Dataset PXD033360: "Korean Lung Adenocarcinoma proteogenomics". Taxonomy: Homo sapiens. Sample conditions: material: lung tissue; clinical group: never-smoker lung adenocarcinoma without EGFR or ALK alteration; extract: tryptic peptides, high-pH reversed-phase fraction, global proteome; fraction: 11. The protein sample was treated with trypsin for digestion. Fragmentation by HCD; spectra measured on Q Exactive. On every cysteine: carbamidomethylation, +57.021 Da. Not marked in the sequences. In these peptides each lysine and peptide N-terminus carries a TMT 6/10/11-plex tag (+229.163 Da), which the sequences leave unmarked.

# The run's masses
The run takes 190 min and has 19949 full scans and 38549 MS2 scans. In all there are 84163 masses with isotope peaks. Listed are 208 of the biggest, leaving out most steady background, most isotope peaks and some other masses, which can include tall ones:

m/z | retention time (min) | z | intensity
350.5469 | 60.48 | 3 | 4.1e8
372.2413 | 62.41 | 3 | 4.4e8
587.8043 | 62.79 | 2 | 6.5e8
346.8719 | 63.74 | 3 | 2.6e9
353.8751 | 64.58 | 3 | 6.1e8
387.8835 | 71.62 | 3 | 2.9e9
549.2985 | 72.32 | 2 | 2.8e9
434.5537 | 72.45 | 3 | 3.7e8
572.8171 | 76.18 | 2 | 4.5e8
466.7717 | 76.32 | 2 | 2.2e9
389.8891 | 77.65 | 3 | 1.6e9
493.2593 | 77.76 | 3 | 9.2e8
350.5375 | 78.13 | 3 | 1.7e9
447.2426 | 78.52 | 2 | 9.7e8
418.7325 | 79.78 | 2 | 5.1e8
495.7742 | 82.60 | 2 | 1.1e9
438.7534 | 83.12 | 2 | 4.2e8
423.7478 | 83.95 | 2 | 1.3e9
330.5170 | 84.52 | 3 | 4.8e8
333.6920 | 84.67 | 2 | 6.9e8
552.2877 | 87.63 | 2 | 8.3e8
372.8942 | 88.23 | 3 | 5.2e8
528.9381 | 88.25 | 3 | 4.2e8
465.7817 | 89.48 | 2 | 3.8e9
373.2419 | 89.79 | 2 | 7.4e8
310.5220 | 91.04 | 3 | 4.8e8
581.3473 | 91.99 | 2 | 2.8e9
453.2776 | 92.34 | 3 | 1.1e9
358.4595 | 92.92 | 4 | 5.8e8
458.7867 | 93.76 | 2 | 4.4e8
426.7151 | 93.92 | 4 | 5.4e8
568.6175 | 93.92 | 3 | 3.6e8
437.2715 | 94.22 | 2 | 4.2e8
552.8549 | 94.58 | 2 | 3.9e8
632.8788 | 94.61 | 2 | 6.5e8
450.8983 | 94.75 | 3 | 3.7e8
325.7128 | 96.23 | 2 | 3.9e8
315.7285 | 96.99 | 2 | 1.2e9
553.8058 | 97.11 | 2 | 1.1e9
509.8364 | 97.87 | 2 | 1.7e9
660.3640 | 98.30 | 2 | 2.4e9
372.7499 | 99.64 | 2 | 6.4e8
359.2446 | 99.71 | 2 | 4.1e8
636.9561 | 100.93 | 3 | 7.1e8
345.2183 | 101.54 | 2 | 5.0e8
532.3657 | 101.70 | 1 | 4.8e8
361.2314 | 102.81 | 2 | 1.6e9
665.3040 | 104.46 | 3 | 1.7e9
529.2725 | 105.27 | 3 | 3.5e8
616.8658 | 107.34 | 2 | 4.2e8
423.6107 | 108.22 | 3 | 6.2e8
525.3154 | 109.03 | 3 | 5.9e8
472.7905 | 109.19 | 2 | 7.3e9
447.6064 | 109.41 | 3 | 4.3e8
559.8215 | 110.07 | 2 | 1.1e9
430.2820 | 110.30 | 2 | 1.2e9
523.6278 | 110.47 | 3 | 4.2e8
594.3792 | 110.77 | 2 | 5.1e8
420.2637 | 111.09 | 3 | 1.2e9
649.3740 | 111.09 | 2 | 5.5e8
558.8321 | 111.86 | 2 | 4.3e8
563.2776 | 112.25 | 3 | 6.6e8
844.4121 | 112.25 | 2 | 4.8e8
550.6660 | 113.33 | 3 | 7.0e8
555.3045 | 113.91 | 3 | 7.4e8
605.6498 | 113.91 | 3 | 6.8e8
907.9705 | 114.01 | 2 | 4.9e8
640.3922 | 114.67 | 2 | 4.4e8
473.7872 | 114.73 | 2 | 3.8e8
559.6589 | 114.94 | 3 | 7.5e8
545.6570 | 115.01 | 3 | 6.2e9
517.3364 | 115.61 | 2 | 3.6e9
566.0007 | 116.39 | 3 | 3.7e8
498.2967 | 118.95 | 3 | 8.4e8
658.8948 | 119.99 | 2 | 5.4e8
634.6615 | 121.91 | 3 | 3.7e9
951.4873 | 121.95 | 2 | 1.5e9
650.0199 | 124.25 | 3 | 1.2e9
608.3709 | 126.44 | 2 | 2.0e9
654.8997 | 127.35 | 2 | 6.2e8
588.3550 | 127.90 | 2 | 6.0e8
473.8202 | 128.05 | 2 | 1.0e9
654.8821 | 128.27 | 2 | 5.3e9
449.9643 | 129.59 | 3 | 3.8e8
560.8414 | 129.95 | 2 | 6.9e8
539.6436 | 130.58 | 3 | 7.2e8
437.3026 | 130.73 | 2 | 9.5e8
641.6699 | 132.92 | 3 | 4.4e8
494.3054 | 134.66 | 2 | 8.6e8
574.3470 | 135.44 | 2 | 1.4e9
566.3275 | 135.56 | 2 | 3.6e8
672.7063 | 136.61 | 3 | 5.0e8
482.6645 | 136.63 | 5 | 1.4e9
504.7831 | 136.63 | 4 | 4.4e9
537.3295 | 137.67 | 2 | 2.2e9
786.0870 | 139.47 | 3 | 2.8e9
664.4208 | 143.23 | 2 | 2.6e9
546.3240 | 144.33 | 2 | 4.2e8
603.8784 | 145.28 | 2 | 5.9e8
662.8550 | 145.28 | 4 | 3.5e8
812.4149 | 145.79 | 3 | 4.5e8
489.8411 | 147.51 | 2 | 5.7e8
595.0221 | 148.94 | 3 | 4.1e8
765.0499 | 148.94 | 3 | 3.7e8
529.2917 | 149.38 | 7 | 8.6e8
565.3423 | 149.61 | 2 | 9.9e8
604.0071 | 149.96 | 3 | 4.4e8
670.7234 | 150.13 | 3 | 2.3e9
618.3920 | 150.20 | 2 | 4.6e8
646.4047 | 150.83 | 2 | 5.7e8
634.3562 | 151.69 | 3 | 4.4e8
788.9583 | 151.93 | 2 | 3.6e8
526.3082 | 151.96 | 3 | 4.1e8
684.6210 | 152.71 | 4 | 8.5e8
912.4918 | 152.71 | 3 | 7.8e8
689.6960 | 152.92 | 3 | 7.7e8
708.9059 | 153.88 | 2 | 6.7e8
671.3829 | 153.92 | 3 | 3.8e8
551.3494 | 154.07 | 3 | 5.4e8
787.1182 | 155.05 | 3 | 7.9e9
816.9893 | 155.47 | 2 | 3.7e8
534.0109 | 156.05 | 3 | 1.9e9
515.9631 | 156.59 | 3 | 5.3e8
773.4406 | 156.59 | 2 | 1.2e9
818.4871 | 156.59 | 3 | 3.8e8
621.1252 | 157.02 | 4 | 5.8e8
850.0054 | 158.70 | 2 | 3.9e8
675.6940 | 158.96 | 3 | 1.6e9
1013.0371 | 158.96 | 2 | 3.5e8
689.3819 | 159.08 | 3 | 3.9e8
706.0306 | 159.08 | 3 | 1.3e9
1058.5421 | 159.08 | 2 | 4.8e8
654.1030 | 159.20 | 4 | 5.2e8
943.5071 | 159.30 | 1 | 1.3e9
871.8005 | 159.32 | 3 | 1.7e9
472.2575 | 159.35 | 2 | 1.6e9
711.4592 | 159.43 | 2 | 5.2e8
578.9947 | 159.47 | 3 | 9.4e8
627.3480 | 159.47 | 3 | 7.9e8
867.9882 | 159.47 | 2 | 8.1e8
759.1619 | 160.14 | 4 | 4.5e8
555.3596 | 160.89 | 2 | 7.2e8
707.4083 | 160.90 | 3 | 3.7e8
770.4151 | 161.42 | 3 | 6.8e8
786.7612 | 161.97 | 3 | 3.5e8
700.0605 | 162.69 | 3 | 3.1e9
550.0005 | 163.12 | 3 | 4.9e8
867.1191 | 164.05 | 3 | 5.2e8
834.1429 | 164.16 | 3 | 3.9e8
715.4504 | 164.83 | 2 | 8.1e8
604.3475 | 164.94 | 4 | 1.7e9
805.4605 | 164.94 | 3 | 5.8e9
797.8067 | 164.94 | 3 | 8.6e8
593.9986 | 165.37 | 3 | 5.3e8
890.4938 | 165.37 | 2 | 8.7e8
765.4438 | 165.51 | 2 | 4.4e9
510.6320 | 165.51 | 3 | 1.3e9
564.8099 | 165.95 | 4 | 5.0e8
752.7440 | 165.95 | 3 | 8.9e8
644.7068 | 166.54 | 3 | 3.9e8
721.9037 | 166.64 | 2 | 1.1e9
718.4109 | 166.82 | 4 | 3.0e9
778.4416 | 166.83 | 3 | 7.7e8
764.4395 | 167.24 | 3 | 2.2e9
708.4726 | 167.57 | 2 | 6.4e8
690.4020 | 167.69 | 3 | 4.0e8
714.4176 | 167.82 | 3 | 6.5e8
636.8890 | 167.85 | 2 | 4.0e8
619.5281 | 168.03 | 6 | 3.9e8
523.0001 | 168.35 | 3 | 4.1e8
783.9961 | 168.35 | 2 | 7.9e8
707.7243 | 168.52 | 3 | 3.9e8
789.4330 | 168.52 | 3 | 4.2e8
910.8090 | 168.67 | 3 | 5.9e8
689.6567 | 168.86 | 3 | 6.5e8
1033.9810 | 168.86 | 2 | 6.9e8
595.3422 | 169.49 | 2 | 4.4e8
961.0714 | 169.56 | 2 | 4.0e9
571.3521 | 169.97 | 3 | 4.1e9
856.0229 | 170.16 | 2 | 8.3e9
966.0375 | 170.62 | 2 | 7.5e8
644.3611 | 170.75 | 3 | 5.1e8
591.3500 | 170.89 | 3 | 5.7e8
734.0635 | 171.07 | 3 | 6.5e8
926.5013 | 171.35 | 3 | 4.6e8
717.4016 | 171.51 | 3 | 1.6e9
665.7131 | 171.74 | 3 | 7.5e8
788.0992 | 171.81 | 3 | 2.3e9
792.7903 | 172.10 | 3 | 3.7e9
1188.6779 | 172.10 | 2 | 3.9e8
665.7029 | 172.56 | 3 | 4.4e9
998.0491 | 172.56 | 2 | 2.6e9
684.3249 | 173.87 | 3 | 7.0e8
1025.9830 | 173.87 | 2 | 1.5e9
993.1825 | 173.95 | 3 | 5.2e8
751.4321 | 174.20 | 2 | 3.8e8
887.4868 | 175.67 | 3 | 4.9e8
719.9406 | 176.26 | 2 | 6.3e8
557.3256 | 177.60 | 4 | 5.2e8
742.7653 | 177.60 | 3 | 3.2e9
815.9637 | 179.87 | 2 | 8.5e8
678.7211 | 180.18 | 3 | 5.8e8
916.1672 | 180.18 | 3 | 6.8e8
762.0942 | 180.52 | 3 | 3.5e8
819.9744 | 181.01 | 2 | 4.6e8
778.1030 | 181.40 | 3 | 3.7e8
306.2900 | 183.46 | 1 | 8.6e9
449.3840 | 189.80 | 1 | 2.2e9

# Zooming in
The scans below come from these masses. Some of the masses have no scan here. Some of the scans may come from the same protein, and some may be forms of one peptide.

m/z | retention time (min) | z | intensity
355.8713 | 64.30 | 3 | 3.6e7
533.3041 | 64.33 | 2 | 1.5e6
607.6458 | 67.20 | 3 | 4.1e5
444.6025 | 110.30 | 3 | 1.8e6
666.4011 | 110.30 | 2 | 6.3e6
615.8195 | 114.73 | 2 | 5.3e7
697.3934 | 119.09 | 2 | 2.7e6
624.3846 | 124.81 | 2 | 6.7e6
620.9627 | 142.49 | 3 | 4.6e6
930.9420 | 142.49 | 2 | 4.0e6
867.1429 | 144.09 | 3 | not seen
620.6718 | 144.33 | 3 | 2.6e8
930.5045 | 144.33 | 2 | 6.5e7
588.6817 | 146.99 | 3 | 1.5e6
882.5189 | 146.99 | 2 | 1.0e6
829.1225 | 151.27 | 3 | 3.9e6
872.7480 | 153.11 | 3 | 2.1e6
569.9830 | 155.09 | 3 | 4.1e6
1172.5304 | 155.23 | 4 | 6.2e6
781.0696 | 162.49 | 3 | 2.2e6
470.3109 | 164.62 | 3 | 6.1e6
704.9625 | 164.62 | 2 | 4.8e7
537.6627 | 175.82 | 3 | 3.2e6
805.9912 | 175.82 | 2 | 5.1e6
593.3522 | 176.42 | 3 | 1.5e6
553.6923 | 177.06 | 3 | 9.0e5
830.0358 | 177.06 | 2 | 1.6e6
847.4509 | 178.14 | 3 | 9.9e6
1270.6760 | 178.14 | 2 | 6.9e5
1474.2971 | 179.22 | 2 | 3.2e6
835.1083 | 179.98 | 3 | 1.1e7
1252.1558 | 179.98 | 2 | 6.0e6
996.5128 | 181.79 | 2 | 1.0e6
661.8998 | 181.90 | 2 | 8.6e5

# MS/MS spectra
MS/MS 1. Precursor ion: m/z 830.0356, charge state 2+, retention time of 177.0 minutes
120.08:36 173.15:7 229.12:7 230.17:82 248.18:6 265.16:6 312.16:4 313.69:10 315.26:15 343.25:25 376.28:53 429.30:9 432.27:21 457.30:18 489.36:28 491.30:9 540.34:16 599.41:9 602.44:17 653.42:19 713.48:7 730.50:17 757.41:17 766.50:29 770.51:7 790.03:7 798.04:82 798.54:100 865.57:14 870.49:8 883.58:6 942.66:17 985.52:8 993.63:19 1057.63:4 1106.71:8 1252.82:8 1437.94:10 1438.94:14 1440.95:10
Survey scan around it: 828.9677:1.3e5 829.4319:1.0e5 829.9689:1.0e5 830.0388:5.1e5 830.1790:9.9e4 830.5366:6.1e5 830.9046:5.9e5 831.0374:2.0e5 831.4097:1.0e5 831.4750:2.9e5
Fragment assignments:
- 376.28: y(1)
- 489.36: y(2)
- 602.44: y(3)
- 730.50: y(4)
- 942.66: y(6)
- 343.25: b(1)
- 457.30: b(2)
- 1057.63: b(7)
- 713.48: y(4)-NH3
- 1252.82: y(9)-CH4SO
- 540.34: b(3)-CH4SO
- 653.42: b(4)-CH4SO
- 766.50: b(5)-CH4SO
- 865.57: b(6)-CH4SO
- 993.63: b(7)-CH4SO
- 1106.71: b(8)-CH4SO
- 315.26: a(1)
- 429.30: a(2)
- 798.04: parent-CH4SO++
- 230.17: whole tag
- 798.54: parent-CH4SO++ isotope
Proposed sequence: LNM[Oxidation]ILVQILK
Assignment confidence: 99%
Source protein: Exportin-1 (XPO1, O14980)

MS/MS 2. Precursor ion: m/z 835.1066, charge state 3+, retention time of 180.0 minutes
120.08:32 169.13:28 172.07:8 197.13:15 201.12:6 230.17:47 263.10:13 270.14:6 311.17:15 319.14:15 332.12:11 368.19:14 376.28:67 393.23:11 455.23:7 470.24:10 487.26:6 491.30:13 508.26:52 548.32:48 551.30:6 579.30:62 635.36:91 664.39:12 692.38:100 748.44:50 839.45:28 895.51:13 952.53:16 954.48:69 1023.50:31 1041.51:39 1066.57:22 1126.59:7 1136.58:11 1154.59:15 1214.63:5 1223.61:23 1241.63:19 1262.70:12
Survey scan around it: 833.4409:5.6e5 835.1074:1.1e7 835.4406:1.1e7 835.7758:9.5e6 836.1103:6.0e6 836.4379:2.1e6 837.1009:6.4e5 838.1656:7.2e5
Fragment assignments:
- 376.28: y(1)
- 491.30: y(2)
- 548.32: y(3)
- 635.36: y(4)
- 748.44: y(5)
- 895.51: y(6)
- 952.53: y(7)
- 1066.57: y(8)
- 1262.70: y(10)
- 393.23: b(1)
- 508.26: b(2)
- 579.30: b(3)
- 692.38: b(4)
- 839.45: b(5)
- 954.48: b(6)
- 1041.51: b(7)
- 1154.59: b(8)
- 1241.63: b(9)
- 1023.50: b(7)-H2O
- 1136.58: b(8)-H2O
- 1223.61: b(9)-H2O
- 551.30: a(3)
- 664.39: a(4)
- 1126.59: a(8)
- 169.13: int PV-CO
- 172.07: int NG
- 197.13: int PV
- 201.12: int SL
- 263.10: int FD
- 311.17: int PVN
- 319.14: int NGF
- 368.19: int PVNG
- 120.08: F immonium
- 230.17: whole tag
Proposed sequence: YDAIFDSLSPVNGFLSGDK
Assignment confidence: 99%
Source protein: Epidermal growth factor receptor substrate 15 (EPS15, P42566)

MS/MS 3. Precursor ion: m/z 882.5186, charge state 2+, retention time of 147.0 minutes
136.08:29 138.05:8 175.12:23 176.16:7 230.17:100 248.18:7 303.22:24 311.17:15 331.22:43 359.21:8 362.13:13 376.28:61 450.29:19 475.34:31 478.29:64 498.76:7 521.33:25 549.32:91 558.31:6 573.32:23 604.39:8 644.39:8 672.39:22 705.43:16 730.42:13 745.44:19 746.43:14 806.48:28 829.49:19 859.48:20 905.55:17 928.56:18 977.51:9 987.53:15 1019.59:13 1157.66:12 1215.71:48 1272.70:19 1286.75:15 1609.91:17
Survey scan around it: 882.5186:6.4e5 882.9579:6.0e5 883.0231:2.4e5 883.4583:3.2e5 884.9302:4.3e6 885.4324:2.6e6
Fragment assignments:
- 376.28: y(1)
- 475.34: y(2)
- 604.39: y(3)
- 705.43: y(4)
- 806.48: y(5)
- 905.55: y(6)
- 1019.59: y(7)
- 1215.71: y(9)
- 1286.75: y(10)
- 331.22: b(1)
- 478.29: b(2)
- 549.32: b(3)
- 745.44: b(5)
- 859.48: b(6)
- 303.22: a(1)
- 450.29: a(2)
- 521.33: a(3)
- 311.17: int PVN
- 230.17: whole tag
Proposed sequence: TFAPVNVTTEVK
Assignment confidence: 99%
Source protein: Elongation factor 1-alpha 1 (EEF1A1, P68104) (or a close relative)

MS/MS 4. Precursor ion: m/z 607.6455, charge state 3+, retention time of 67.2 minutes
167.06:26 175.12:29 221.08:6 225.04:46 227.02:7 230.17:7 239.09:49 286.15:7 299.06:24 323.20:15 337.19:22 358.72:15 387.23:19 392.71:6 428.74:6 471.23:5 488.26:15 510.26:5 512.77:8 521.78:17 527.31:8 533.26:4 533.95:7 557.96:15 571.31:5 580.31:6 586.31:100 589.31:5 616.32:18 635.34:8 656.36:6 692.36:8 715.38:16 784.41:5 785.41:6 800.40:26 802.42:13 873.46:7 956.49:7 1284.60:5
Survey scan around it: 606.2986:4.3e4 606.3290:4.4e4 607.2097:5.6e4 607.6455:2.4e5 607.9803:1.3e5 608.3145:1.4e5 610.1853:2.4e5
Fragment assignments:
- 175.12: y(1)
- 488.26: y(4)
- 616.32: y(5)
- 715.38: y(6)
- 802.42: y(7)
- 873.46: y(8)
- 337.19: b(4)++
- 510.26: b(7)++
- 286.15: y(2)-NH3
- 471.23: y(4)-NH3
- 956.49: y(9)-CH4SO
- 527.31: b(3)-NH3
- 656.36: b(4)-NH3
- 784.41: b(5)-NH3
- 392.71: b(5)-NH3++
- 586.31: parent-CH4SO+++
- 230.17: whole tag
Proposed sequence: SRAEQM[Oxidation]ASVQNAQR
Assignment confidence: 99%
Source protein: Tight junction protein 2 (TJP2, Q9UDY2)

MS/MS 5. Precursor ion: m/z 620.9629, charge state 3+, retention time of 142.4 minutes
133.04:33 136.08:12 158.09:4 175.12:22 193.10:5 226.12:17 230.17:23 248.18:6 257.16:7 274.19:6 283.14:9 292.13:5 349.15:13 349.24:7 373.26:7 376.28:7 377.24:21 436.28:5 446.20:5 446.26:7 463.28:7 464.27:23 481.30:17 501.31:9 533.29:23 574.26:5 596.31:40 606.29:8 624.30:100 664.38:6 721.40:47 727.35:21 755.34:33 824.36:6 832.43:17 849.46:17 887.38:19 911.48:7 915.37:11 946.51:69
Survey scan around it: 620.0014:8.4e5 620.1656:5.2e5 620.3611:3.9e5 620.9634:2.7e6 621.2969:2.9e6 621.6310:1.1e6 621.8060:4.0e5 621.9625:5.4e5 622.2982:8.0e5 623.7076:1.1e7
Fragment assignments:
- 175.12: y(1)
- 274.19: y(2)
- 373.26: y(3)
- 501.31: y(4)
- 664.38: y(5)
- 721.40: y(6)
- 849.46: y(7)
- 946.51: y(8)
- 377.24: b(1)
- 464.27: b(2)
- 624.30: b(3)
- 755.34: b(4)
- 915.37: b(5)
- 158.09: y(1)-NH3
- 257.16: y(2)-NH3
- 832.43: y(7)-NH3
- 446.26: b(2)-H2O
- 606.29: b(3)-H2O
- 349.24: a(1)
- 436.28: a(2)
- 596.31: a(3)
- 727.35: a(4)
- 887.38: a(5)
- 226.12: int PQ
- 283.14: int PQG
- 292.13: int YQ
- 349.15: int QGY
- 446.20: int PQGY
- 574.26: int PQGYQ
- 133.04: C(cam) immonium
- 136.08: Y immonium
- 230.17: whole tag
Proposed sequence: FSCMCPQGYQVVR
Assignment confidence: 99%
Source protein: EGF-containing fibulin-like extracellular matrix protein 1 (EFEMP1, Q12805)

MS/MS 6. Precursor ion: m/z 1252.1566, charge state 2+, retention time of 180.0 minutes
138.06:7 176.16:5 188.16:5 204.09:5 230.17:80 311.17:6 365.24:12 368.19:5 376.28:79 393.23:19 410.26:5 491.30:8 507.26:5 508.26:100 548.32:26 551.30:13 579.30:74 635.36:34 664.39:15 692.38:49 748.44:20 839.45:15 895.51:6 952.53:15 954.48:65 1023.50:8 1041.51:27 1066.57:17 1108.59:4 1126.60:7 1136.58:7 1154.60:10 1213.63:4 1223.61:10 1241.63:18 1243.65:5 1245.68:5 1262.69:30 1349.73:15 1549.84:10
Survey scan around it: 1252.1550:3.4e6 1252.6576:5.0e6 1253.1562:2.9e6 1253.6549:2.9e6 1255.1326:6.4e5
Same neutral mass as scan 2, in a different charge state and at about the same time. Shared peaks include that scan's y(2), y(3), y(4), y(5), y(6), y(7), y(8) and y(10).
Fragment assignments:
- 376.28: y(1)
- 491.30: y(2)
- 548.32: y(3)
- 635.36: y(4)
- 748.44: y(5)
- 895.51: y(6)
- 952.53: y(7)
- 1066.57: y(8)
- 1262.69: y(10)
- 1349.73: y(11)
- 1549.84: y(13)
- 393.23: b(1)
- 508.26: b(2)
- 579.30: b(3)
- 692.38: b(4)
- 839.45: b(5)
- 954.48: b(6)
- 1041.51: b(7)
- 1154.60: b(8)
- 1241.63: b(9)
- 1245.68: y(10)-NH3
- 1023.50: b(7)-H2O
- 1136.58: b(8)-H2O
- 1223.61: b(9)-H2O
- 365.24: a(1)
- 551.30: a(3)
- 664.39: a(4)
- 1126.60: a(8)
- 1213.63: a(9)
- 1243.65: parent-NH3++
- 311.17: int PVN
- 368.19: int PVNG
- 230.17: whole tag
Proposed sequence: YDAIFDSLSPVNGFLSGDK
Assignment confidence: 99%
Source protein: Epidermal growth factor receptor substrate 15 (EPS15, P42566)

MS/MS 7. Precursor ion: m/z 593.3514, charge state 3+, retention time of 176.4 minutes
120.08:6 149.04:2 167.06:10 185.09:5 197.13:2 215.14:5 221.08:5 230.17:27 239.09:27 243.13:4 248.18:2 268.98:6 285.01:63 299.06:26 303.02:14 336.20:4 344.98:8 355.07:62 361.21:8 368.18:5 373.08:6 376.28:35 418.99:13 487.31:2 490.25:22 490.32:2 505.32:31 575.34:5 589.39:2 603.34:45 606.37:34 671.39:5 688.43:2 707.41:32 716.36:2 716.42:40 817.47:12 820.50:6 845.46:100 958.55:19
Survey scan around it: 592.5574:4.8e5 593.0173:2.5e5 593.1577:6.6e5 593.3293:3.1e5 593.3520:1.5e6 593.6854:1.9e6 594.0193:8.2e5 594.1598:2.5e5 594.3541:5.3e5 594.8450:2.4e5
Fragment assignments:
- 376.28: y(1)
- 505.32: y(2)
- 606.37: y(3)
- 707.41: y(4)
- 820.50: y(5)
- 361.21: b(1)
- 490.25: b(2)
- 603.34: b(3)
- 716.42: b(4)
- 845.46: b(5)
- 958.55: b(6)
- 487.31: y(2)-H2O
- 575.34: a(3)
- 688.43: a(4)
- 817.47: a(5)
- 197.13: int IT-H2O
- 215.14: int IT
- 243.13: int Q[Deamidated]L
- 230.17: whole tag
Proposed sequence: MQ[Deamidated]LLEIITTEK
Assignment confidence: 99%
Source protein: Trifunctional enzyme subunit alpha, mitochondrial (HADHA, P40939)

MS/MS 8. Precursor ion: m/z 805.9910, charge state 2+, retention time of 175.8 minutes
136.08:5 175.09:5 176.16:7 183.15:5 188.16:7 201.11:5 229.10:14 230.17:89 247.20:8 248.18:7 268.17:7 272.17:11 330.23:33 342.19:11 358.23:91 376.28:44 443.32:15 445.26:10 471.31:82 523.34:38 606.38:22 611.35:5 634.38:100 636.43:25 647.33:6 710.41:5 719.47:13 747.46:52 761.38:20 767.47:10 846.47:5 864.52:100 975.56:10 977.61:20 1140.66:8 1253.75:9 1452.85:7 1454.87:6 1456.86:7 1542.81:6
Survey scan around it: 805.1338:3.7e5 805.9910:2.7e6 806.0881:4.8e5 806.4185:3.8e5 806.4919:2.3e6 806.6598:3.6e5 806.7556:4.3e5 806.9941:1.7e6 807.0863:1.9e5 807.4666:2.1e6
Fragment assignments:
- 376.28: y(1)
- 523.34: y(2)
- 636.43: y(3)
- 767.47: y(4)
- 864.52: y(5)
- 977.61: y(6)
- 1140.66: y(7)
- 1253.75: y(8)
- 358.23: b(1)
- 471.31: b(2)
- 634.38: b(3)
- 747.46: b(4)
- 975.56: b(6)
- 330.23: a(1)
- 443.32: a(2)
- 606.38: a(3)
- 719.47: a(4)
- 201.11: int PM-CO
- 229.10: int PM
- 342.19: int LPM
- 136.08: Y immonium
- 230.17: whole tag
Proposed sequence: QLYLPMLFK
Assignment confidence: 99%
Source protein: Exportin-1 (XPO1, O14980)

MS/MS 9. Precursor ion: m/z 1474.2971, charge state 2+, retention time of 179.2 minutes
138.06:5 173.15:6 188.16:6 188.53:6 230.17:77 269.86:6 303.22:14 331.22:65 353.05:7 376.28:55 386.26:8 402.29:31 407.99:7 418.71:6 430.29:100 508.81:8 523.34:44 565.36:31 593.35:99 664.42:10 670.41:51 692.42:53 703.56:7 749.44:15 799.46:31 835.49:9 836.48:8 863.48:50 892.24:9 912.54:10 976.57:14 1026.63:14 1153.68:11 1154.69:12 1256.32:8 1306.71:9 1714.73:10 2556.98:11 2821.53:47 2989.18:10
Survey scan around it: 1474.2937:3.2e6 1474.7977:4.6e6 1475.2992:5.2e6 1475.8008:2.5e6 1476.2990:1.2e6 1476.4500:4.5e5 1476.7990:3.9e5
Fragment assignments:
- 376.28: y(1)
- 523.34: y(2)
- 670.41: y(3)
- 799.46: y(4)
- 912.54: y(5)
- 1153.68: y(7)
- 331.22: b(1)
- 430.29: b(2)
- 593.35: b(3)
- 692.42: b(4)
- 749.44: b(5)
- 863.48: b(6)
- 976.57: b(7)
- 303.22: a(1)
- 402.29: a(2)
- 565.36: a(3)
- 664.42: a(4)
- 835.49: a(6)
- 230.17: whole tag
- 1154.69: y(7) isotope
Proposed sequence: TVYVGNLNSQTTTADQLLEFFK
Assignment confidence: 99%
Source protein: Splicing regulatory glutamine/lysine-rich protein 1 (SREK1, Q8WXA9)

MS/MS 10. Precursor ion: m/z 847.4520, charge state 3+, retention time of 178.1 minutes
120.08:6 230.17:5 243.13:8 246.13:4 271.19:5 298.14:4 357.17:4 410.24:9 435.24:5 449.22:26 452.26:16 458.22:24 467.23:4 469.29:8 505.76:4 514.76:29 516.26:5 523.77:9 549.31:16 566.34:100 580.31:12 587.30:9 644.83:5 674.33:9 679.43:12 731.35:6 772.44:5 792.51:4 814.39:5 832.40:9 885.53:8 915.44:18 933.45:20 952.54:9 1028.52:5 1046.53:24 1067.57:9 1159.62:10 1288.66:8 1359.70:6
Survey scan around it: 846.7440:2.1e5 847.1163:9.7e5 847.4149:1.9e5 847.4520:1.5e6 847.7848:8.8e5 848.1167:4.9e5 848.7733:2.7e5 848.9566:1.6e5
Fragment assignments:
- 516.26: b(3)
- 587.30: b(4)
- 674.33: b(5)
- 731.35: b(6)
- 832.40: b(7)
- 933.45: b(8)
- 1046.53: b(9)
- 1159.62: b(10)
- 1288.66: b(11)
- 1359.70: b(12)
- 452.26: y(4)-H2O
- 549.31: y(5)-H2O
- 814.39: b(7)-H2O
- 915.44: b(8)-H2O
- 1028.52: b(9)-H2O
- 230.17: whole tag
Proposed sequence: DGNASGTTLLEALDCILPPTRP
Assignment confidence: 90%
Source protein: Elongation factor 1-alpha 1 (EEF1A1, P68104) (or a close relative)

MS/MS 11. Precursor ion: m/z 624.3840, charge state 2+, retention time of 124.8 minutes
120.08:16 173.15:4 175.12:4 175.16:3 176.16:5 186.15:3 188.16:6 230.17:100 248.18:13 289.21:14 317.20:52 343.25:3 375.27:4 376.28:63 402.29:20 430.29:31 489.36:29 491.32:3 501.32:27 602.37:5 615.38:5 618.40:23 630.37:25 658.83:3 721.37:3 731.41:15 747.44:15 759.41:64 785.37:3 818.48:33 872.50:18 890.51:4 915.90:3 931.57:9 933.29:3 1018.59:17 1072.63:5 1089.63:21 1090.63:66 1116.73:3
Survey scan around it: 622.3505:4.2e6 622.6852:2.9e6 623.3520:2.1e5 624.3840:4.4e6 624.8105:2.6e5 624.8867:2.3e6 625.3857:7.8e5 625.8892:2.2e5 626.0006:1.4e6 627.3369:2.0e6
Fragment assignments:
- 376.28: y(1)
- 489.36: y(2)
- 618.40: y(3)
- 747.44: y(4)
- 818.48: y(5)
- 931.57: y(6)
- 317.20: b(1)
- 430.29: b(2)
- 501.32: b(3)
- 630.37: b(4)
- 759.41: b(5)
- 872.50: b(6)
- 289.21: a(1)
- 402.29: a(2)
- 602.37: a(4)
- 731.41: a(5)
- 615.38: parent-H2O++
- 230.17: whole tag
Proposed sequence: SIAEEIK
Assignment confidence: 99%
Source protein: Ankyrin repeat domain-containing protein SOWAHC (SOWAHC, Q53LP3)

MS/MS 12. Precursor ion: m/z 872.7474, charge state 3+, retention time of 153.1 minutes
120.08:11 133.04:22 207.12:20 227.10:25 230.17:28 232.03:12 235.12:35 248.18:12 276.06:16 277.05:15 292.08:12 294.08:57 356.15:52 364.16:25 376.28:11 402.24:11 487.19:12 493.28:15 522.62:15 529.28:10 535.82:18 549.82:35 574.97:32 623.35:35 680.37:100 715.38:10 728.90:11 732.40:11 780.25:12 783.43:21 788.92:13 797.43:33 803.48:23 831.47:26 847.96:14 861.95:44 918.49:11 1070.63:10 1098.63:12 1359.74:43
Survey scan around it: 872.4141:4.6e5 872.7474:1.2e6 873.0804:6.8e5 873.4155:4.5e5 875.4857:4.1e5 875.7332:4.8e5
Fragment assignments:
- 294.08: y(2)
- 780.25: y(6)
- 732.40: b(4)
- 831.47: b(5)
- 493.28: b(7)++
- 1098.63: b(8)
- 549.82: b(8)++
- 623.35: b(9)++
- 1359.74: b(10)
- 680.37: b(10)++
- 728.90: b(11)++
- 797.43: b(12)++
- 861.95: b(13)++
- 918.49: b(14)++
- 276.06: y(2)-H2O
- 715.38: b(4)-NH3
- 788.92: b(12)-NH3++
- 803.48: a(5)
- 1070.63: a(8)
- 207.12: int PH-CO
- 227.10: int PE
- 235.12: int PH
- 292.08: int MC
- 356.15: int PEE
- 364.16: int PHE
- 487.19: int PEEM
- 529.28: int PGIFN
- 120.08: F immonium
- 133.04: C(cam) immonium
- 230.17: whole tag
Proposed sequence: RQMSVPGIFNPHEIPEEMCD selected as M+1
Assignment confidence: 99%
Source protein: Exportin-1 (XPO1, O14980)

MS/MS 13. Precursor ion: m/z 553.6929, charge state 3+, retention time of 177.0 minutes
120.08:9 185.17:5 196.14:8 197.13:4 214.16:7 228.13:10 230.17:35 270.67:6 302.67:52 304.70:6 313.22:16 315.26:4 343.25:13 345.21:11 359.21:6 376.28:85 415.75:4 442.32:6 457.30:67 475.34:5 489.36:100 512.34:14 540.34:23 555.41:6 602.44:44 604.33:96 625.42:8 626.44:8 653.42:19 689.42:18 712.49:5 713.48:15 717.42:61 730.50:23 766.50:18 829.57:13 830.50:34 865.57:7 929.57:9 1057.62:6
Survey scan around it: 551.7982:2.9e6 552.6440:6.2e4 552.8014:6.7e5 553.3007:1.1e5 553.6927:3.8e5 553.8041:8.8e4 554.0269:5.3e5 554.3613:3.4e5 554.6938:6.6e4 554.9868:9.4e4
The same neutral mass as scan 1, in a different charge state and at about the same time. Recurring here: scan 1's b(1), b(2), b(7), y(1), y(2), y(3) and y(4).
Fragment assignments:
- 376.28: y(1)
- 489.36: y(2)
- 602.44: y(3)
- 730.50: y(4)
- 829.57: y(5)
- 343.25: b(1)
- 457.30: b(2)
- 604.33: b(3)
- 717.42: b(4)
- 830.50: b(5)
- 929.57: b(6)
- 1057.62: b(7)
- 712.49: y(4)-H2O
- 713.48: y(4)-NH3
- 540.34: b(3)-CH4SO
- 653.42: b(4)-CH4SO
- 766.50: b(5)-CH4SO
- 865.57: b(6)-CH4SO
- 315.26: a(1)
- 689.42: a(4)
- 228.13: int VQ
- 230.17: whole tag
Proposed sequence: LNM[Oxidation]ILVQILK
Assignment confidence: 99%
Source protein: Exportin-1 (XPO1, O14980)

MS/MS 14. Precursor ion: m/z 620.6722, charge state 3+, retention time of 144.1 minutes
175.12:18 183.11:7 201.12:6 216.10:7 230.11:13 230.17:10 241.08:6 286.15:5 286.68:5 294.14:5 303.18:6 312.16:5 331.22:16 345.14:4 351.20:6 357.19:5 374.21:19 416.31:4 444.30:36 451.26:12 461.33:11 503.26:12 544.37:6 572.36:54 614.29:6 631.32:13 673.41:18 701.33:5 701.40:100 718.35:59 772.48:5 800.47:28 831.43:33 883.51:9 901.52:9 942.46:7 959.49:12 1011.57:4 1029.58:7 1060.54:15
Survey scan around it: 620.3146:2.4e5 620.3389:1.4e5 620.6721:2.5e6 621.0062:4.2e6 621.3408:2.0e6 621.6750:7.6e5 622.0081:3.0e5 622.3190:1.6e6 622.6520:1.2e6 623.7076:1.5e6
Fragment assignments:
- 175.12: y(1)
- 303.18: y(2)
- 374.21: y(3)
- 503.26: y(4)
- 631.32: y(5)
- 718.35: y(6)
- 831.43: y(7)
- 959.49: y(8)
- 1060.54: y(9)
- 331.22: b(1)
- 444.30: b(2)
- 572.36: b(3)
- 701.40: b(4)
- 800.47: b(5)
- 901.52: b(6)
- 1029.58: b(7)
- 286.15: y(2)-NH3
- 357.19: y(3)-NH3
- 614.29: y(5)-NH3
- 701.33: y(6)-NH3
- 942.46: y(8)-NH3
- 883.51: b(6)-H2O
- 1011.57: b(7)-H2O
- 416.31: a(2)
- 544.37: a(3)
- 673.41: a(4)
- 772.48: a(5)
- 183.11: int VT-H2O
- 201.12: int VT
- 216.10: int SQ
- 230.11: int TQ
- 345.14: int SQE
- 230.17: whole tag
Proposed sequence: TLQEVTQLSQEAQR
Assignment confidence: 99%
Source protein: Trifunctional enzyme subunit alpha, mitochondrial (HADHA, P40939)

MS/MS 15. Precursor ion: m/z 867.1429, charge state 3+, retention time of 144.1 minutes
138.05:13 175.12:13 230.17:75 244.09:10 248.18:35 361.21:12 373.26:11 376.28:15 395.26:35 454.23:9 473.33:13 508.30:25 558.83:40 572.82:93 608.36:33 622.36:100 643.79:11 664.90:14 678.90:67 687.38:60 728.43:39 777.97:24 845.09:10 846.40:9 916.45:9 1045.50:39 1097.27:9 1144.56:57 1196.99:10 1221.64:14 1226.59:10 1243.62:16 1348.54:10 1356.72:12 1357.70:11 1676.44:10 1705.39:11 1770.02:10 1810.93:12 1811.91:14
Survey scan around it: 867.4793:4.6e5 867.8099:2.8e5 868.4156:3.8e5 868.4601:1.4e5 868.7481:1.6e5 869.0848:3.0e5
Fragment assignments:
- 175.12: y(1)
- 373.26: y(3)
- 687.38: y(6)
- 916.45: y(8)
- 1045.50: y(9)
- 1144.56: y(10)
- 1243.62: y(11)
- 1356.72: y(12)
- 1810.93: y(16)
- 361.21: b(1)
- 395.26: b(3)++
- 508.30: b(5)++
- 572.82: b(6)++
- 622.36: b(7)++
- 678.90: b(8)++
- 728.43: b(9)++
- 777.97: b(10)++
- 1226.59: y(11)-NH3
- 244.09: int EN
- 230.17: whole tag
Proposed sequence: MAKPEEVLVVENDQGEVVR
Assignment confidence: 99%
Source protein: Exportin-1 (XPO1, O14980)

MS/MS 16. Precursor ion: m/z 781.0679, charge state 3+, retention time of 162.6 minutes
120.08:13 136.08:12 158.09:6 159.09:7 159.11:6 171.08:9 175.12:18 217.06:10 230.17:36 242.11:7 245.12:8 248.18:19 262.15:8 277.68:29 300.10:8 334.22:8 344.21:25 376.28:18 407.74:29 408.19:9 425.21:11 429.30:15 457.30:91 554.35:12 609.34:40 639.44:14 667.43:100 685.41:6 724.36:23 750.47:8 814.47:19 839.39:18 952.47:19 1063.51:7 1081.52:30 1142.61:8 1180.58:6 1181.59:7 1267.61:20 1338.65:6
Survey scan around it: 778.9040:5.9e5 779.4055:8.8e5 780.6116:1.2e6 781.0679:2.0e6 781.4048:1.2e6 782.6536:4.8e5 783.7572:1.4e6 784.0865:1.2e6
Fragment assignments:
- 175.12: y(1)
- 262.15: y(2)
- 425.21: y(3)
- 609.34: y(5)
- 724.36: y(6)
- 839.39: y(7)
- 952.47: y(8)
- 1081.52: y(9)
- 1180.58: y(10)
- 1267.61: y(11)
- 1338.65: y(12)
- 344.21: b(1)
- 457.30: b(2)
- 554.35: b(3)
- 667.43: b(4)
- 814.47: b(5)
- 158.09: y(1)-NH3
- 245.12: y(2)-NH3
- 408.19: y(3)-NH3
- 1063.51: y(9)-H2O
- 750.47: b(5)-CH4SO
- 1142.61: b(9)-H2O
- 429.30: a(2)
- 639.44: a(4)
- 136.08: Y immonium
- 230.17: whole tag
- 1181.59: y(10) isotope
Proposed sequence: NLPIM[Oxidation]STASVEIDDALYSR selected as M+1
Assignment confidence: 99%
Source protein: Ubiquitin-like modifier-activating enzyme 6 (UBA6, A0AVT1)

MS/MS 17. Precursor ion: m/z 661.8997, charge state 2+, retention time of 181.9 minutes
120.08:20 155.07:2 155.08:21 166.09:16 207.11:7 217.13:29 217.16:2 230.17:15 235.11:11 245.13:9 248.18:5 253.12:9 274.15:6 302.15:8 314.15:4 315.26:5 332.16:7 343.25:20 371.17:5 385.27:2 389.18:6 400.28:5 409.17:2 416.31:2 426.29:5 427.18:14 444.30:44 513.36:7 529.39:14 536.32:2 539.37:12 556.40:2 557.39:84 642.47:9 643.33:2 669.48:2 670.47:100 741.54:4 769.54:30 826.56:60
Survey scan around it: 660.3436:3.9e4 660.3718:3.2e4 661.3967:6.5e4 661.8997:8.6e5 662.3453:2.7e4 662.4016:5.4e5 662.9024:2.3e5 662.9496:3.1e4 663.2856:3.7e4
Fragment assignments:
- 166.09: y(1)
- 253.12: y(2)
- 343.25: b(1)
- 444.30: b(2)
- 557.39: b(3)
- 670.47: b(4)
- 769.54: b(5)
- 826.56: b(6)
- 235.11: y(2)-H2O
- 426.29: b(2)-H2O
- 539.37: b(3)-H2O
- 315.26: a(1)
- 416.31: a(2)
- 529.39: a(3)
- 642.47: a(4)
- 741.54: a(5)
- 155.08: int GP
- 217.13: int PF-CO
- 245.13: int PF
- 302.15: int GPF
- 314.15: int PFS-H2O
- 332.16: int PFS
- 389.18: int GPFS
- 120.08: F immonium
- 230.17: whole tag
Proposed sequence: LTIIVGPFSF
Assignment confidence: 99%
Source protein: EGF-containing fibulin-like extracellular matrix protein 1 (EFEMP1, Q12805)

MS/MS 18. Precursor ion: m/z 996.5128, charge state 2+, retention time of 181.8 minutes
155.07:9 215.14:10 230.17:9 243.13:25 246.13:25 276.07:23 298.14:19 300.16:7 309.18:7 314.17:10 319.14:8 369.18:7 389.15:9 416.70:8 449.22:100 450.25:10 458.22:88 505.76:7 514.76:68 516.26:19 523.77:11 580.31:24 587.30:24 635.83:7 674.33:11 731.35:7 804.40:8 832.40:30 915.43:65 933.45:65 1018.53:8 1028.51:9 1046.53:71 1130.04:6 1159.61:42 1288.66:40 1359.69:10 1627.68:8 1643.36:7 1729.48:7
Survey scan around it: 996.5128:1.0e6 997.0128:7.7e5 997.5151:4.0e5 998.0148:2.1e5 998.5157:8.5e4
Compared with scan 10, the neutral mass is about 548.32 Da lighter. The peaks in common include that scan's b(5), b(6), b(7), b(8), b(9), b(10), b(11) and b(12).
Fragment assignments:
- 516.26: b(3)
- 587.30: b(4)
- 674.33: b(5)
- 731.35: b(6)
- 832.40: b(7)
- 933.45: b(8)
- 1046.53: b(9)
- 1159.61: b(10)
- 1288.66: b(11)
- 1359.69: b(12)
- 915.43: b(8)-H2O
- 1028.51: b(9)-H2O
- 804.40: a(7)
- 1018.53: a(9)
- 215.14: int TL
- 243.13: int LE
- 276.07: int DC
- 300.16: int ALD
- 314.17: int LEA
- 389.15: int LDC
- 230.17: whole tag
Proposed sequence: DGNASGTTLLEALDCIL
Assignment confidence: 99%
Source protein: Elongation factor 1-alpha 1 (EEF1A1, P68104) (or a close relative)

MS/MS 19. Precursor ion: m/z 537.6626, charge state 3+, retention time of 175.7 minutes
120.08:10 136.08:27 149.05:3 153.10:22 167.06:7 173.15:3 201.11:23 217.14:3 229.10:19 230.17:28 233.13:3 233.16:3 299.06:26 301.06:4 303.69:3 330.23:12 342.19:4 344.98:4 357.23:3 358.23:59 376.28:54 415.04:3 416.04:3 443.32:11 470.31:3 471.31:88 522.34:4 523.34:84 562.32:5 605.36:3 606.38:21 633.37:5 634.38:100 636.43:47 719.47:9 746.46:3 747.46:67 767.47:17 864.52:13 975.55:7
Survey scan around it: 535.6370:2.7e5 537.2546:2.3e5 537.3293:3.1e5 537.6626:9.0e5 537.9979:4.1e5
The same neutral mass as scan 8, in a different charge state and at about the same time. Shared peaks include that scan's b(3), b(4), b(6), y(1), y(2), y(3), y(4) and y(5).
Fragment assignments:
- 376.28: y(1)
- 523.34: y(2)
- 636.43: y(3)
- 767.47: y(4)
- 864.52: y(5)
- 358.23: b(1)
- 471.31: b(2)
- 634.38: b(3)
- 747.46: b(4)
- 975.55: b(6)
- 562.32: y(7)-NH3++
- 330.23: a(1)
- 443.32: a(2)
- 606.38: a(3)
- 719.47: a(4)
- 201.11: int PM-CO
- 229.10: int PM
- 342.19: int LPM
- 120.08: F immonium
- 136.08: Y immonium
- 230.17: whole tag
Proposed sequence: QLYLPMLFK
Assignment confidence: 99%
Source protein: Exportin-1 (XPO1, O14980)

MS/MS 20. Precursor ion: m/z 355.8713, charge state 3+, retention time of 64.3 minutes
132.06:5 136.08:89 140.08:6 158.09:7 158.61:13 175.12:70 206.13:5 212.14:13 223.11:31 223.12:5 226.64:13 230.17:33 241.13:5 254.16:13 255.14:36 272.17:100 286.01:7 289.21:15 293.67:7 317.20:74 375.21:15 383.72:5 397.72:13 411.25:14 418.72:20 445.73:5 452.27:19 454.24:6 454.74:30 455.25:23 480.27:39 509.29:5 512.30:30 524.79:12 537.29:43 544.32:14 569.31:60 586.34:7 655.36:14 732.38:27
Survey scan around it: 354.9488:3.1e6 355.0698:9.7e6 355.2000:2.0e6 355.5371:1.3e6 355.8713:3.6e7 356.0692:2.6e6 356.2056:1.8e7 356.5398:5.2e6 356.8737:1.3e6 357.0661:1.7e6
Fragment assignments:
- 175.12: y(1)
- 272.17: y(2)
- 586.34: y(5)
- 293.67: y(5)++
- 375.21: y(6)++
- 317.20: b(1)
- 480.27: b(2)
- 537.29: b(3)
- 397.72: b(5)++
- 158.09: y(1)-NH3
- 254.16: y(2)-H2O
- 255.14: y(2)-NH3
- 411.25: y(3)-NH3
- 206.13: y(3)-NH3++
- 512.30: y(4)-NH3
- 569.31: y(5)-NH3
- 732.38: y(6)-NH3
- 289.21: a(1)
- 452.27: a(2)
- 509.29: a(3)
- 136.08: Y immonium
- 230.17: whole tag
Proposed sequence: SYGTRPR
Assignment confidence: 99%
Source protein: Pigment epithelium-derived factor (SERPINF1, P36955)

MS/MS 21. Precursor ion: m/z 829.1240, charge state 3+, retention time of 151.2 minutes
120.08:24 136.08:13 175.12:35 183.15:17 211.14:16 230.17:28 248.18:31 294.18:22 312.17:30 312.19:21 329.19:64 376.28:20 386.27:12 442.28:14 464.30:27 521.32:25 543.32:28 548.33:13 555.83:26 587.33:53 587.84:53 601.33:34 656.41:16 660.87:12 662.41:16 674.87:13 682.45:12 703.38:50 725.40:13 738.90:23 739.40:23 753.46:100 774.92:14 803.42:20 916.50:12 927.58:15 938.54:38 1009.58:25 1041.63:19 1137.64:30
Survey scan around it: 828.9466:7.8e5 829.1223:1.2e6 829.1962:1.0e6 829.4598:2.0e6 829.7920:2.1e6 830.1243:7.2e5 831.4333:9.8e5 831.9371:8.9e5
Fragment assignments:
- 175.12: y(1)
- 329.19: y(3)
- 442.28: y(4)
- 543.32: y(5)
- 656.41: y(6)
- 753.46: y(7)
- 938.54: y(9)
- 1009.58: y(10)
- 1137.64: y(12)
- 386.27: b(1)
- 927.58: b(6)
- 464.30: b(6)++
- 1041.63: b(7)
- 521.32: b(7)++
- 601.33: b(8)++
- 674.87: b(9)++
- 703.38: b(10)++
- 738.90: b(11)++
- 312.17: y(3)-NH3
- 682.45: b(4)-NH3
- 183.15: int PL-CO
- 211.14: int PL
- 294.18: int PLT-H2O
- 312.19: int PLT
- 120.08: F immonium
- 230.17: whole tag
- 739.40: b(11)++ isotope
Proposed sequence: RISIVENCFGAAGQPLTIPGR
Assignment confidence: 99%
Source protein: Pleckstrin homology domain-containing family F member 2 (PLEKHF2, Q9H8W4)

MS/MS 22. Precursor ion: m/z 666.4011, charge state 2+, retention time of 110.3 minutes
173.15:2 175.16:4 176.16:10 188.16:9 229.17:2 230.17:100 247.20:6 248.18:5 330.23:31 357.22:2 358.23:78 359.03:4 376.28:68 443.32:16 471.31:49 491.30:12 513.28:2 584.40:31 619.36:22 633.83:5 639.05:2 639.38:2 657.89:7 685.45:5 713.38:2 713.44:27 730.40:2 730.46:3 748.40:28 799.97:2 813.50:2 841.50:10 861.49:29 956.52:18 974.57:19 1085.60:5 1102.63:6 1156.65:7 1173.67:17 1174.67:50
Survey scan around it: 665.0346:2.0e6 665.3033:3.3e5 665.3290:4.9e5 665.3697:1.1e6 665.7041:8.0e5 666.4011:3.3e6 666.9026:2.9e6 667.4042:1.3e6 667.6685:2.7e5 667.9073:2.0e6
Fragment assignments:
- 376.28: y(1)
- 491.30: y(2)
- 619.36: y(3)
- 748.40: y(4)
- 861.49: y(5)
- 974.57: y(6)
- 358.23: b(1)
- 471.31: b(2)
- 584.40: b(3)
- 713.44: b(4)
- 841.50: b(5)
- 956.52: b(6)
- 730.40: y(4)-H2O
- 330.23: a(1)
- 443.32: a(2)
- 685.45: a(4)
- 813.50: a(5)
- 657.89: parent-NH3++
- 230.17: whole tag
Proposed sequence: QIIEQDK
Assignment confidence: 99%
Source protein: Tight junction protein 2 (TJP2, Q9UDY2)

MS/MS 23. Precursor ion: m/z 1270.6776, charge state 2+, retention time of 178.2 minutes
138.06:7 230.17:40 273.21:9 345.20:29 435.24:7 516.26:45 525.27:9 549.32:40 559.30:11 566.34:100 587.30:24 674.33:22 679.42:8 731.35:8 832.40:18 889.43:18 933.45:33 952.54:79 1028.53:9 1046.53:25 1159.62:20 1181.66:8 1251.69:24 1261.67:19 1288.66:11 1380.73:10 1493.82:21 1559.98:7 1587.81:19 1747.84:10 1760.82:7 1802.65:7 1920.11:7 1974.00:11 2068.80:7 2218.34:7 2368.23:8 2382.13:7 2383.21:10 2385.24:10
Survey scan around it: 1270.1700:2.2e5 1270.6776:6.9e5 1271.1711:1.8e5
The same neutral mass as scan 10, at another charge and at about the same time. The peaks in common include that scan's b(4), b(5), b(6), b(7), b(8), b(9), b(10) and b(11).
Fragment assignments:
- 345.20: b(1)
- 516.26: b(3)
- 587.30: b(4)
- 674.33: b(5)
- 731.35: b(6)
- 832.40: b(7)
- 933.45: b(8)
- 1046.53: b(9)
- 1159.62: b(10)
- 1288.66: b(11)
- 1587.81: b(14)
- 1747.84: b(15)
- 1974.00: b(17)
- 549.32: y(5)-H2O
- 1028.53: b(9)-H2O
- 559.30: a(4)
- 1261.67: parent-H2O++
- 230.17: whole tag
Proposed sequence: DGNASGTTLLEALDCILPPTRP
Assignment confidence: 90%
Source protein: Elongation factor 1-alpha 1 (EEF1A1, P68104) (or a close relative)

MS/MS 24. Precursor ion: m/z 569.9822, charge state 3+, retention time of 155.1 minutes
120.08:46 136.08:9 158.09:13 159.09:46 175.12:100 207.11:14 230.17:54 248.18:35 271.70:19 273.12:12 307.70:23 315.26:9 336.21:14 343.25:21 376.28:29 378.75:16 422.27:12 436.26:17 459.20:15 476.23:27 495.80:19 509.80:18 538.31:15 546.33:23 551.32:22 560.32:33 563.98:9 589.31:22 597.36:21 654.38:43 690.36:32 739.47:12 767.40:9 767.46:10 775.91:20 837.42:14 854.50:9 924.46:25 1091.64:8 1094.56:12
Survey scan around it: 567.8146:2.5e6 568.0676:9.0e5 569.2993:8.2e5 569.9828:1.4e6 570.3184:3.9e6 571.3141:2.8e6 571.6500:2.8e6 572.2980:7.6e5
Fragment assignments:
- 175.12: y(1)
- 476.23: y(3)
- 589.31: y(4)
- 690.36: y(5)
- 837.42: y(6)
- 924.46: y(7)
- 1094.56: y(9)
- 343.25: b(1)
- 307.70: b(3)++
- 336.21: b(4)++
- 436.26: b(6)++
- 509.80: b(7)++
- 560.32: b(8)++
- 158.09: y(1)-NH3
- 273.12: y(2)-NH3
- 459.20: y(3)-NH3
- 597.36: b(3)-NH3
- 654.38: b(4)-NH3
- 767.46: b(5)-NH3
- 854.50: b(6)-NH3
- 551.32: b(8)-H2O++
- 315.26: a(1)
- 563.98: parent-H2O+++
- 120.08: F immonium
- 159.09: W immonium
- 230.17: whole tag
Proposed sequence: IRN[Deamidated]GISFTIWDR
Assignment confidence: 99%
Source protein: Ubiquitin-like modifier-activating enzyme 6 (UBA6, A0AVT1)

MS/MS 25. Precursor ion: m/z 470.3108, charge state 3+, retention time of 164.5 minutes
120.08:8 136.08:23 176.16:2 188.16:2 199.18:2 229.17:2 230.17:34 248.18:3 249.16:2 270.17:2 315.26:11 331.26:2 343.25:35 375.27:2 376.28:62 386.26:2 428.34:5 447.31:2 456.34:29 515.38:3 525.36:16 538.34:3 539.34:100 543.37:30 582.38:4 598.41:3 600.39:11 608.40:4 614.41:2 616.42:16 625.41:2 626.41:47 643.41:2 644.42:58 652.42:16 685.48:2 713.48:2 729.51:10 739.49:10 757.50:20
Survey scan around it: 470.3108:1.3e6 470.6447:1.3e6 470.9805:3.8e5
Fragment assignments:
- 376.28: y(1)
- 539.34: y(2)
- 270.17: y(2)++
- 652.42: y(3)
- 343.25: b(1)
- 456.34: b(2)
- 543.37: b(3)
- 644.42: b(4)
- 757.50: b(5)
- 525.36: b(3)-H2O
- 626.41: b(4)-H2O
- 739.49: b(5)-H2O
- 315.26: a(1)
- 428.34: a(2)
- 515.38: a(3)
- 616.42: a(4)
- 729.51: a(5)
- 136.08: Y immonium
- 230.17: whole tag
Proposed sequence: LISTLIYK
Assignment confidence: 99%
Source protein: Exportin-1 (XPO1, O14980)

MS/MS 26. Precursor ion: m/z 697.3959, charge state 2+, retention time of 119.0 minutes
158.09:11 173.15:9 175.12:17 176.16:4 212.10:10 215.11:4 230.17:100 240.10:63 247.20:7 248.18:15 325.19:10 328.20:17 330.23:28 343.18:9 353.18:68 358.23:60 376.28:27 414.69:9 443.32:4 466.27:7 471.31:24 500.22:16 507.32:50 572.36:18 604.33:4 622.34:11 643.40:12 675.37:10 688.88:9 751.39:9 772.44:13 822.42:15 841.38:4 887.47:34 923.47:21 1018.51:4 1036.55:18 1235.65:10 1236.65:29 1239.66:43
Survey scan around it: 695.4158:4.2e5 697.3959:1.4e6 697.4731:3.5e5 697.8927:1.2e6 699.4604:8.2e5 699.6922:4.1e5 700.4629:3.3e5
Fragment assignments:
- 376.28: y(1)
- 507.32: y(2)
- 622.34: y(3)
- 751.39: y(4)
- 822.42: y(5)
- 923.47: y(6)
- 1036.55: y(7)
- 358.23: b(1)
- 471.31: b(2)
- 572.36: b(3)
- 643.40: b(4)
- 772.44: b(5)
- 887.47: b(6)
- 1018.51: b(7)
- 604.33: y(3)-H2O
- 330.23: a(1)
- 443.32: a(2)
- 688.88: parent-NH3++
- 230.17: whole tag
Proposed sequence: QLTAEDMK
Assignment confidence: 90%
Source protein: Aldo-keto reductase family 1 member C3 (AKR1C3, P42330)

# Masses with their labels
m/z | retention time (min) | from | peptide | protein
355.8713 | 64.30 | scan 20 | SYGTRPR | SERPINF1
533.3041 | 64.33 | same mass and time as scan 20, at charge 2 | SYGTRPR | SERPINF1
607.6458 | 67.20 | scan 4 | SRAEQM[Oxidation]ASVQNAQR | TJP2
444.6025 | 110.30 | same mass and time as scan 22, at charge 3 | QIIEQDK | TJP2
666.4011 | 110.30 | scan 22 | QIIEQDK | TJP2
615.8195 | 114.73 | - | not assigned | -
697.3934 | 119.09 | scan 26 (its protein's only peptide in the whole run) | QLTAEDMK | AKR1C3 (rests on one peptide)
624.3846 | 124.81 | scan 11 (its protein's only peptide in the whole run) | SIAEEIK | SOWAHC (rests on one peptide)
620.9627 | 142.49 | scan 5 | FSCMCPQGYQVVR | EFEMP1
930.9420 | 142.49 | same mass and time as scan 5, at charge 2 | FSCMCPQGYQVVR | EFEMP1
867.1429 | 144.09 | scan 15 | MAKPEEVLVVENDQGEVVR | XPO1
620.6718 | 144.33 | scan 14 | TLQEVTQLSQEAQR | HADHA
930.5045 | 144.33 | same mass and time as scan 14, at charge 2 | TLQEVTQLSQEAQR | HADHA
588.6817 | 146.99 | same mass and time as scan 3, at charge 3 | TFAPVNVTTEVK | EEF1A1 (or a close relative)
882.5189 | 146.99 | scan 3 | TFAPVNVTTEVK | EEF1A1 (or a close relative)
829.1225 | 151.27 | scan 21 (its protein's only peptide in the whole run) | RISIVENCFGAAGQPLTIPGR | PLEKHF2 (rests on one peptide)
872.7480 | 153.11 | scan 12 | RQMSVPGIFNPHEIPEEMCD selected as M+1 | XPO1
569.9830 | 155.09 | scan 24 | IRN[Deamidated]GISFTIWDR | UBA6
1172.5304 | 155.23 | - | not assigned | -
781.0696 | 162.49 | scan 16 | NLPIM[Oxidation]STASVEIDDALYSR selected as M+1 | UBA6
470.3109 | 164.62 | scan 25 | LISTLIYK | XPO1
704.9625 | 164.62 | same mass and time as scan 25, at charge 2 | LISTLIYK | XPO1
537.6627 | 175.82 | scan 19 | QLYLPMLFK | XPO1
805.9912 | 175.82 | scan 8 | QLYLPMLFK | XPO1
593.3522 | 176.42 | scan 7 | MQ[Deamidated]LLEIITTEK | HADHA
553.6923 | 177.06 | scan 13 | LNM[Oxidation]ILVQILK | XPO1
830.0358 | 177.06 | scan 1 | LNM[Oxidation]ILVQILK | XPO1
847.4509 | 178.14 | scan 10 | DGNASGTTLLEALDCILPPTRP | EEF1A1 (or a close relative)
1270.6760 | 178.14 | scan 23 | DGNASGTTLLEALDCILPPTRP | EEF1A1 (or a close relative)
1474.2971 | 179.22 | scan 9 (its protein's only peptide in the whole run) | TVYVGNLNSQTTTADQLLEFFK | SREK1 (rests on one peptide)
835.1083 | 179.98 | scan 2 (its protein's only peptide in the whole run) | YDAIFDSLSPVNGFLSGDK | EPS15 (rests on one peptide)
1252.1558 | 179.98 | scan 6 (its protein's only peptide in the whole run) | YDAIFDSLSPVNGFLSGDK | EPS15 (rests on one peptide)
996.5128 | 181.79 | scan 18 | DGNASGTTLLEALDCIL | EEF1A1 (or a close relative)
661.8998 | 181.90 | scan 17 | LTIIVGPFSF | EFEMP1

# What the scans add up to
- Scans 1, 8, 12, 13, 15, 19 and 25: 5 peptides of Exportin-1 (XPO1, O14980). These scans cover residues 130-139, 246-253, 407-415, 424-442 and 1052-1071 of its 1071 residues.
- Scans 3, 10, 18 and 23: 3 peptides of Elongation factor 1-alpha 1 (EEF1A1, P68104). These scans cover residues 220-241 and 279-290 of its 462 residues. Each could also come from a close relative.
- Scans 4 and 22: 2 peptides of Tight junction protein 2 (TJP2, Q9UDY2). These scans cover residues 663-676 and 781-787 of its 1190 residues.
- Scans 5 and 17: 2 peptides of EGF-containing fibulin-like extracellular matrix protein 1 (EFEMP1, Q12805). These scans cover residues 316-328 and 484-493 of its 493 residues.
- Scans 7 and 14: 2 peptides of Trifunctional enzyme subunit alpha, mitochondrial (HADHA, P40939). These scans cover residues 112-125 and 506-516 of its 763 residues.
- Scans 16 and 24: 2 peptides of Ubiquitin-like modifier-activating enzyme 6 (UBA6, A0AVT1). These scans cover residues 28-46 and 946-957 of its 1052 residues.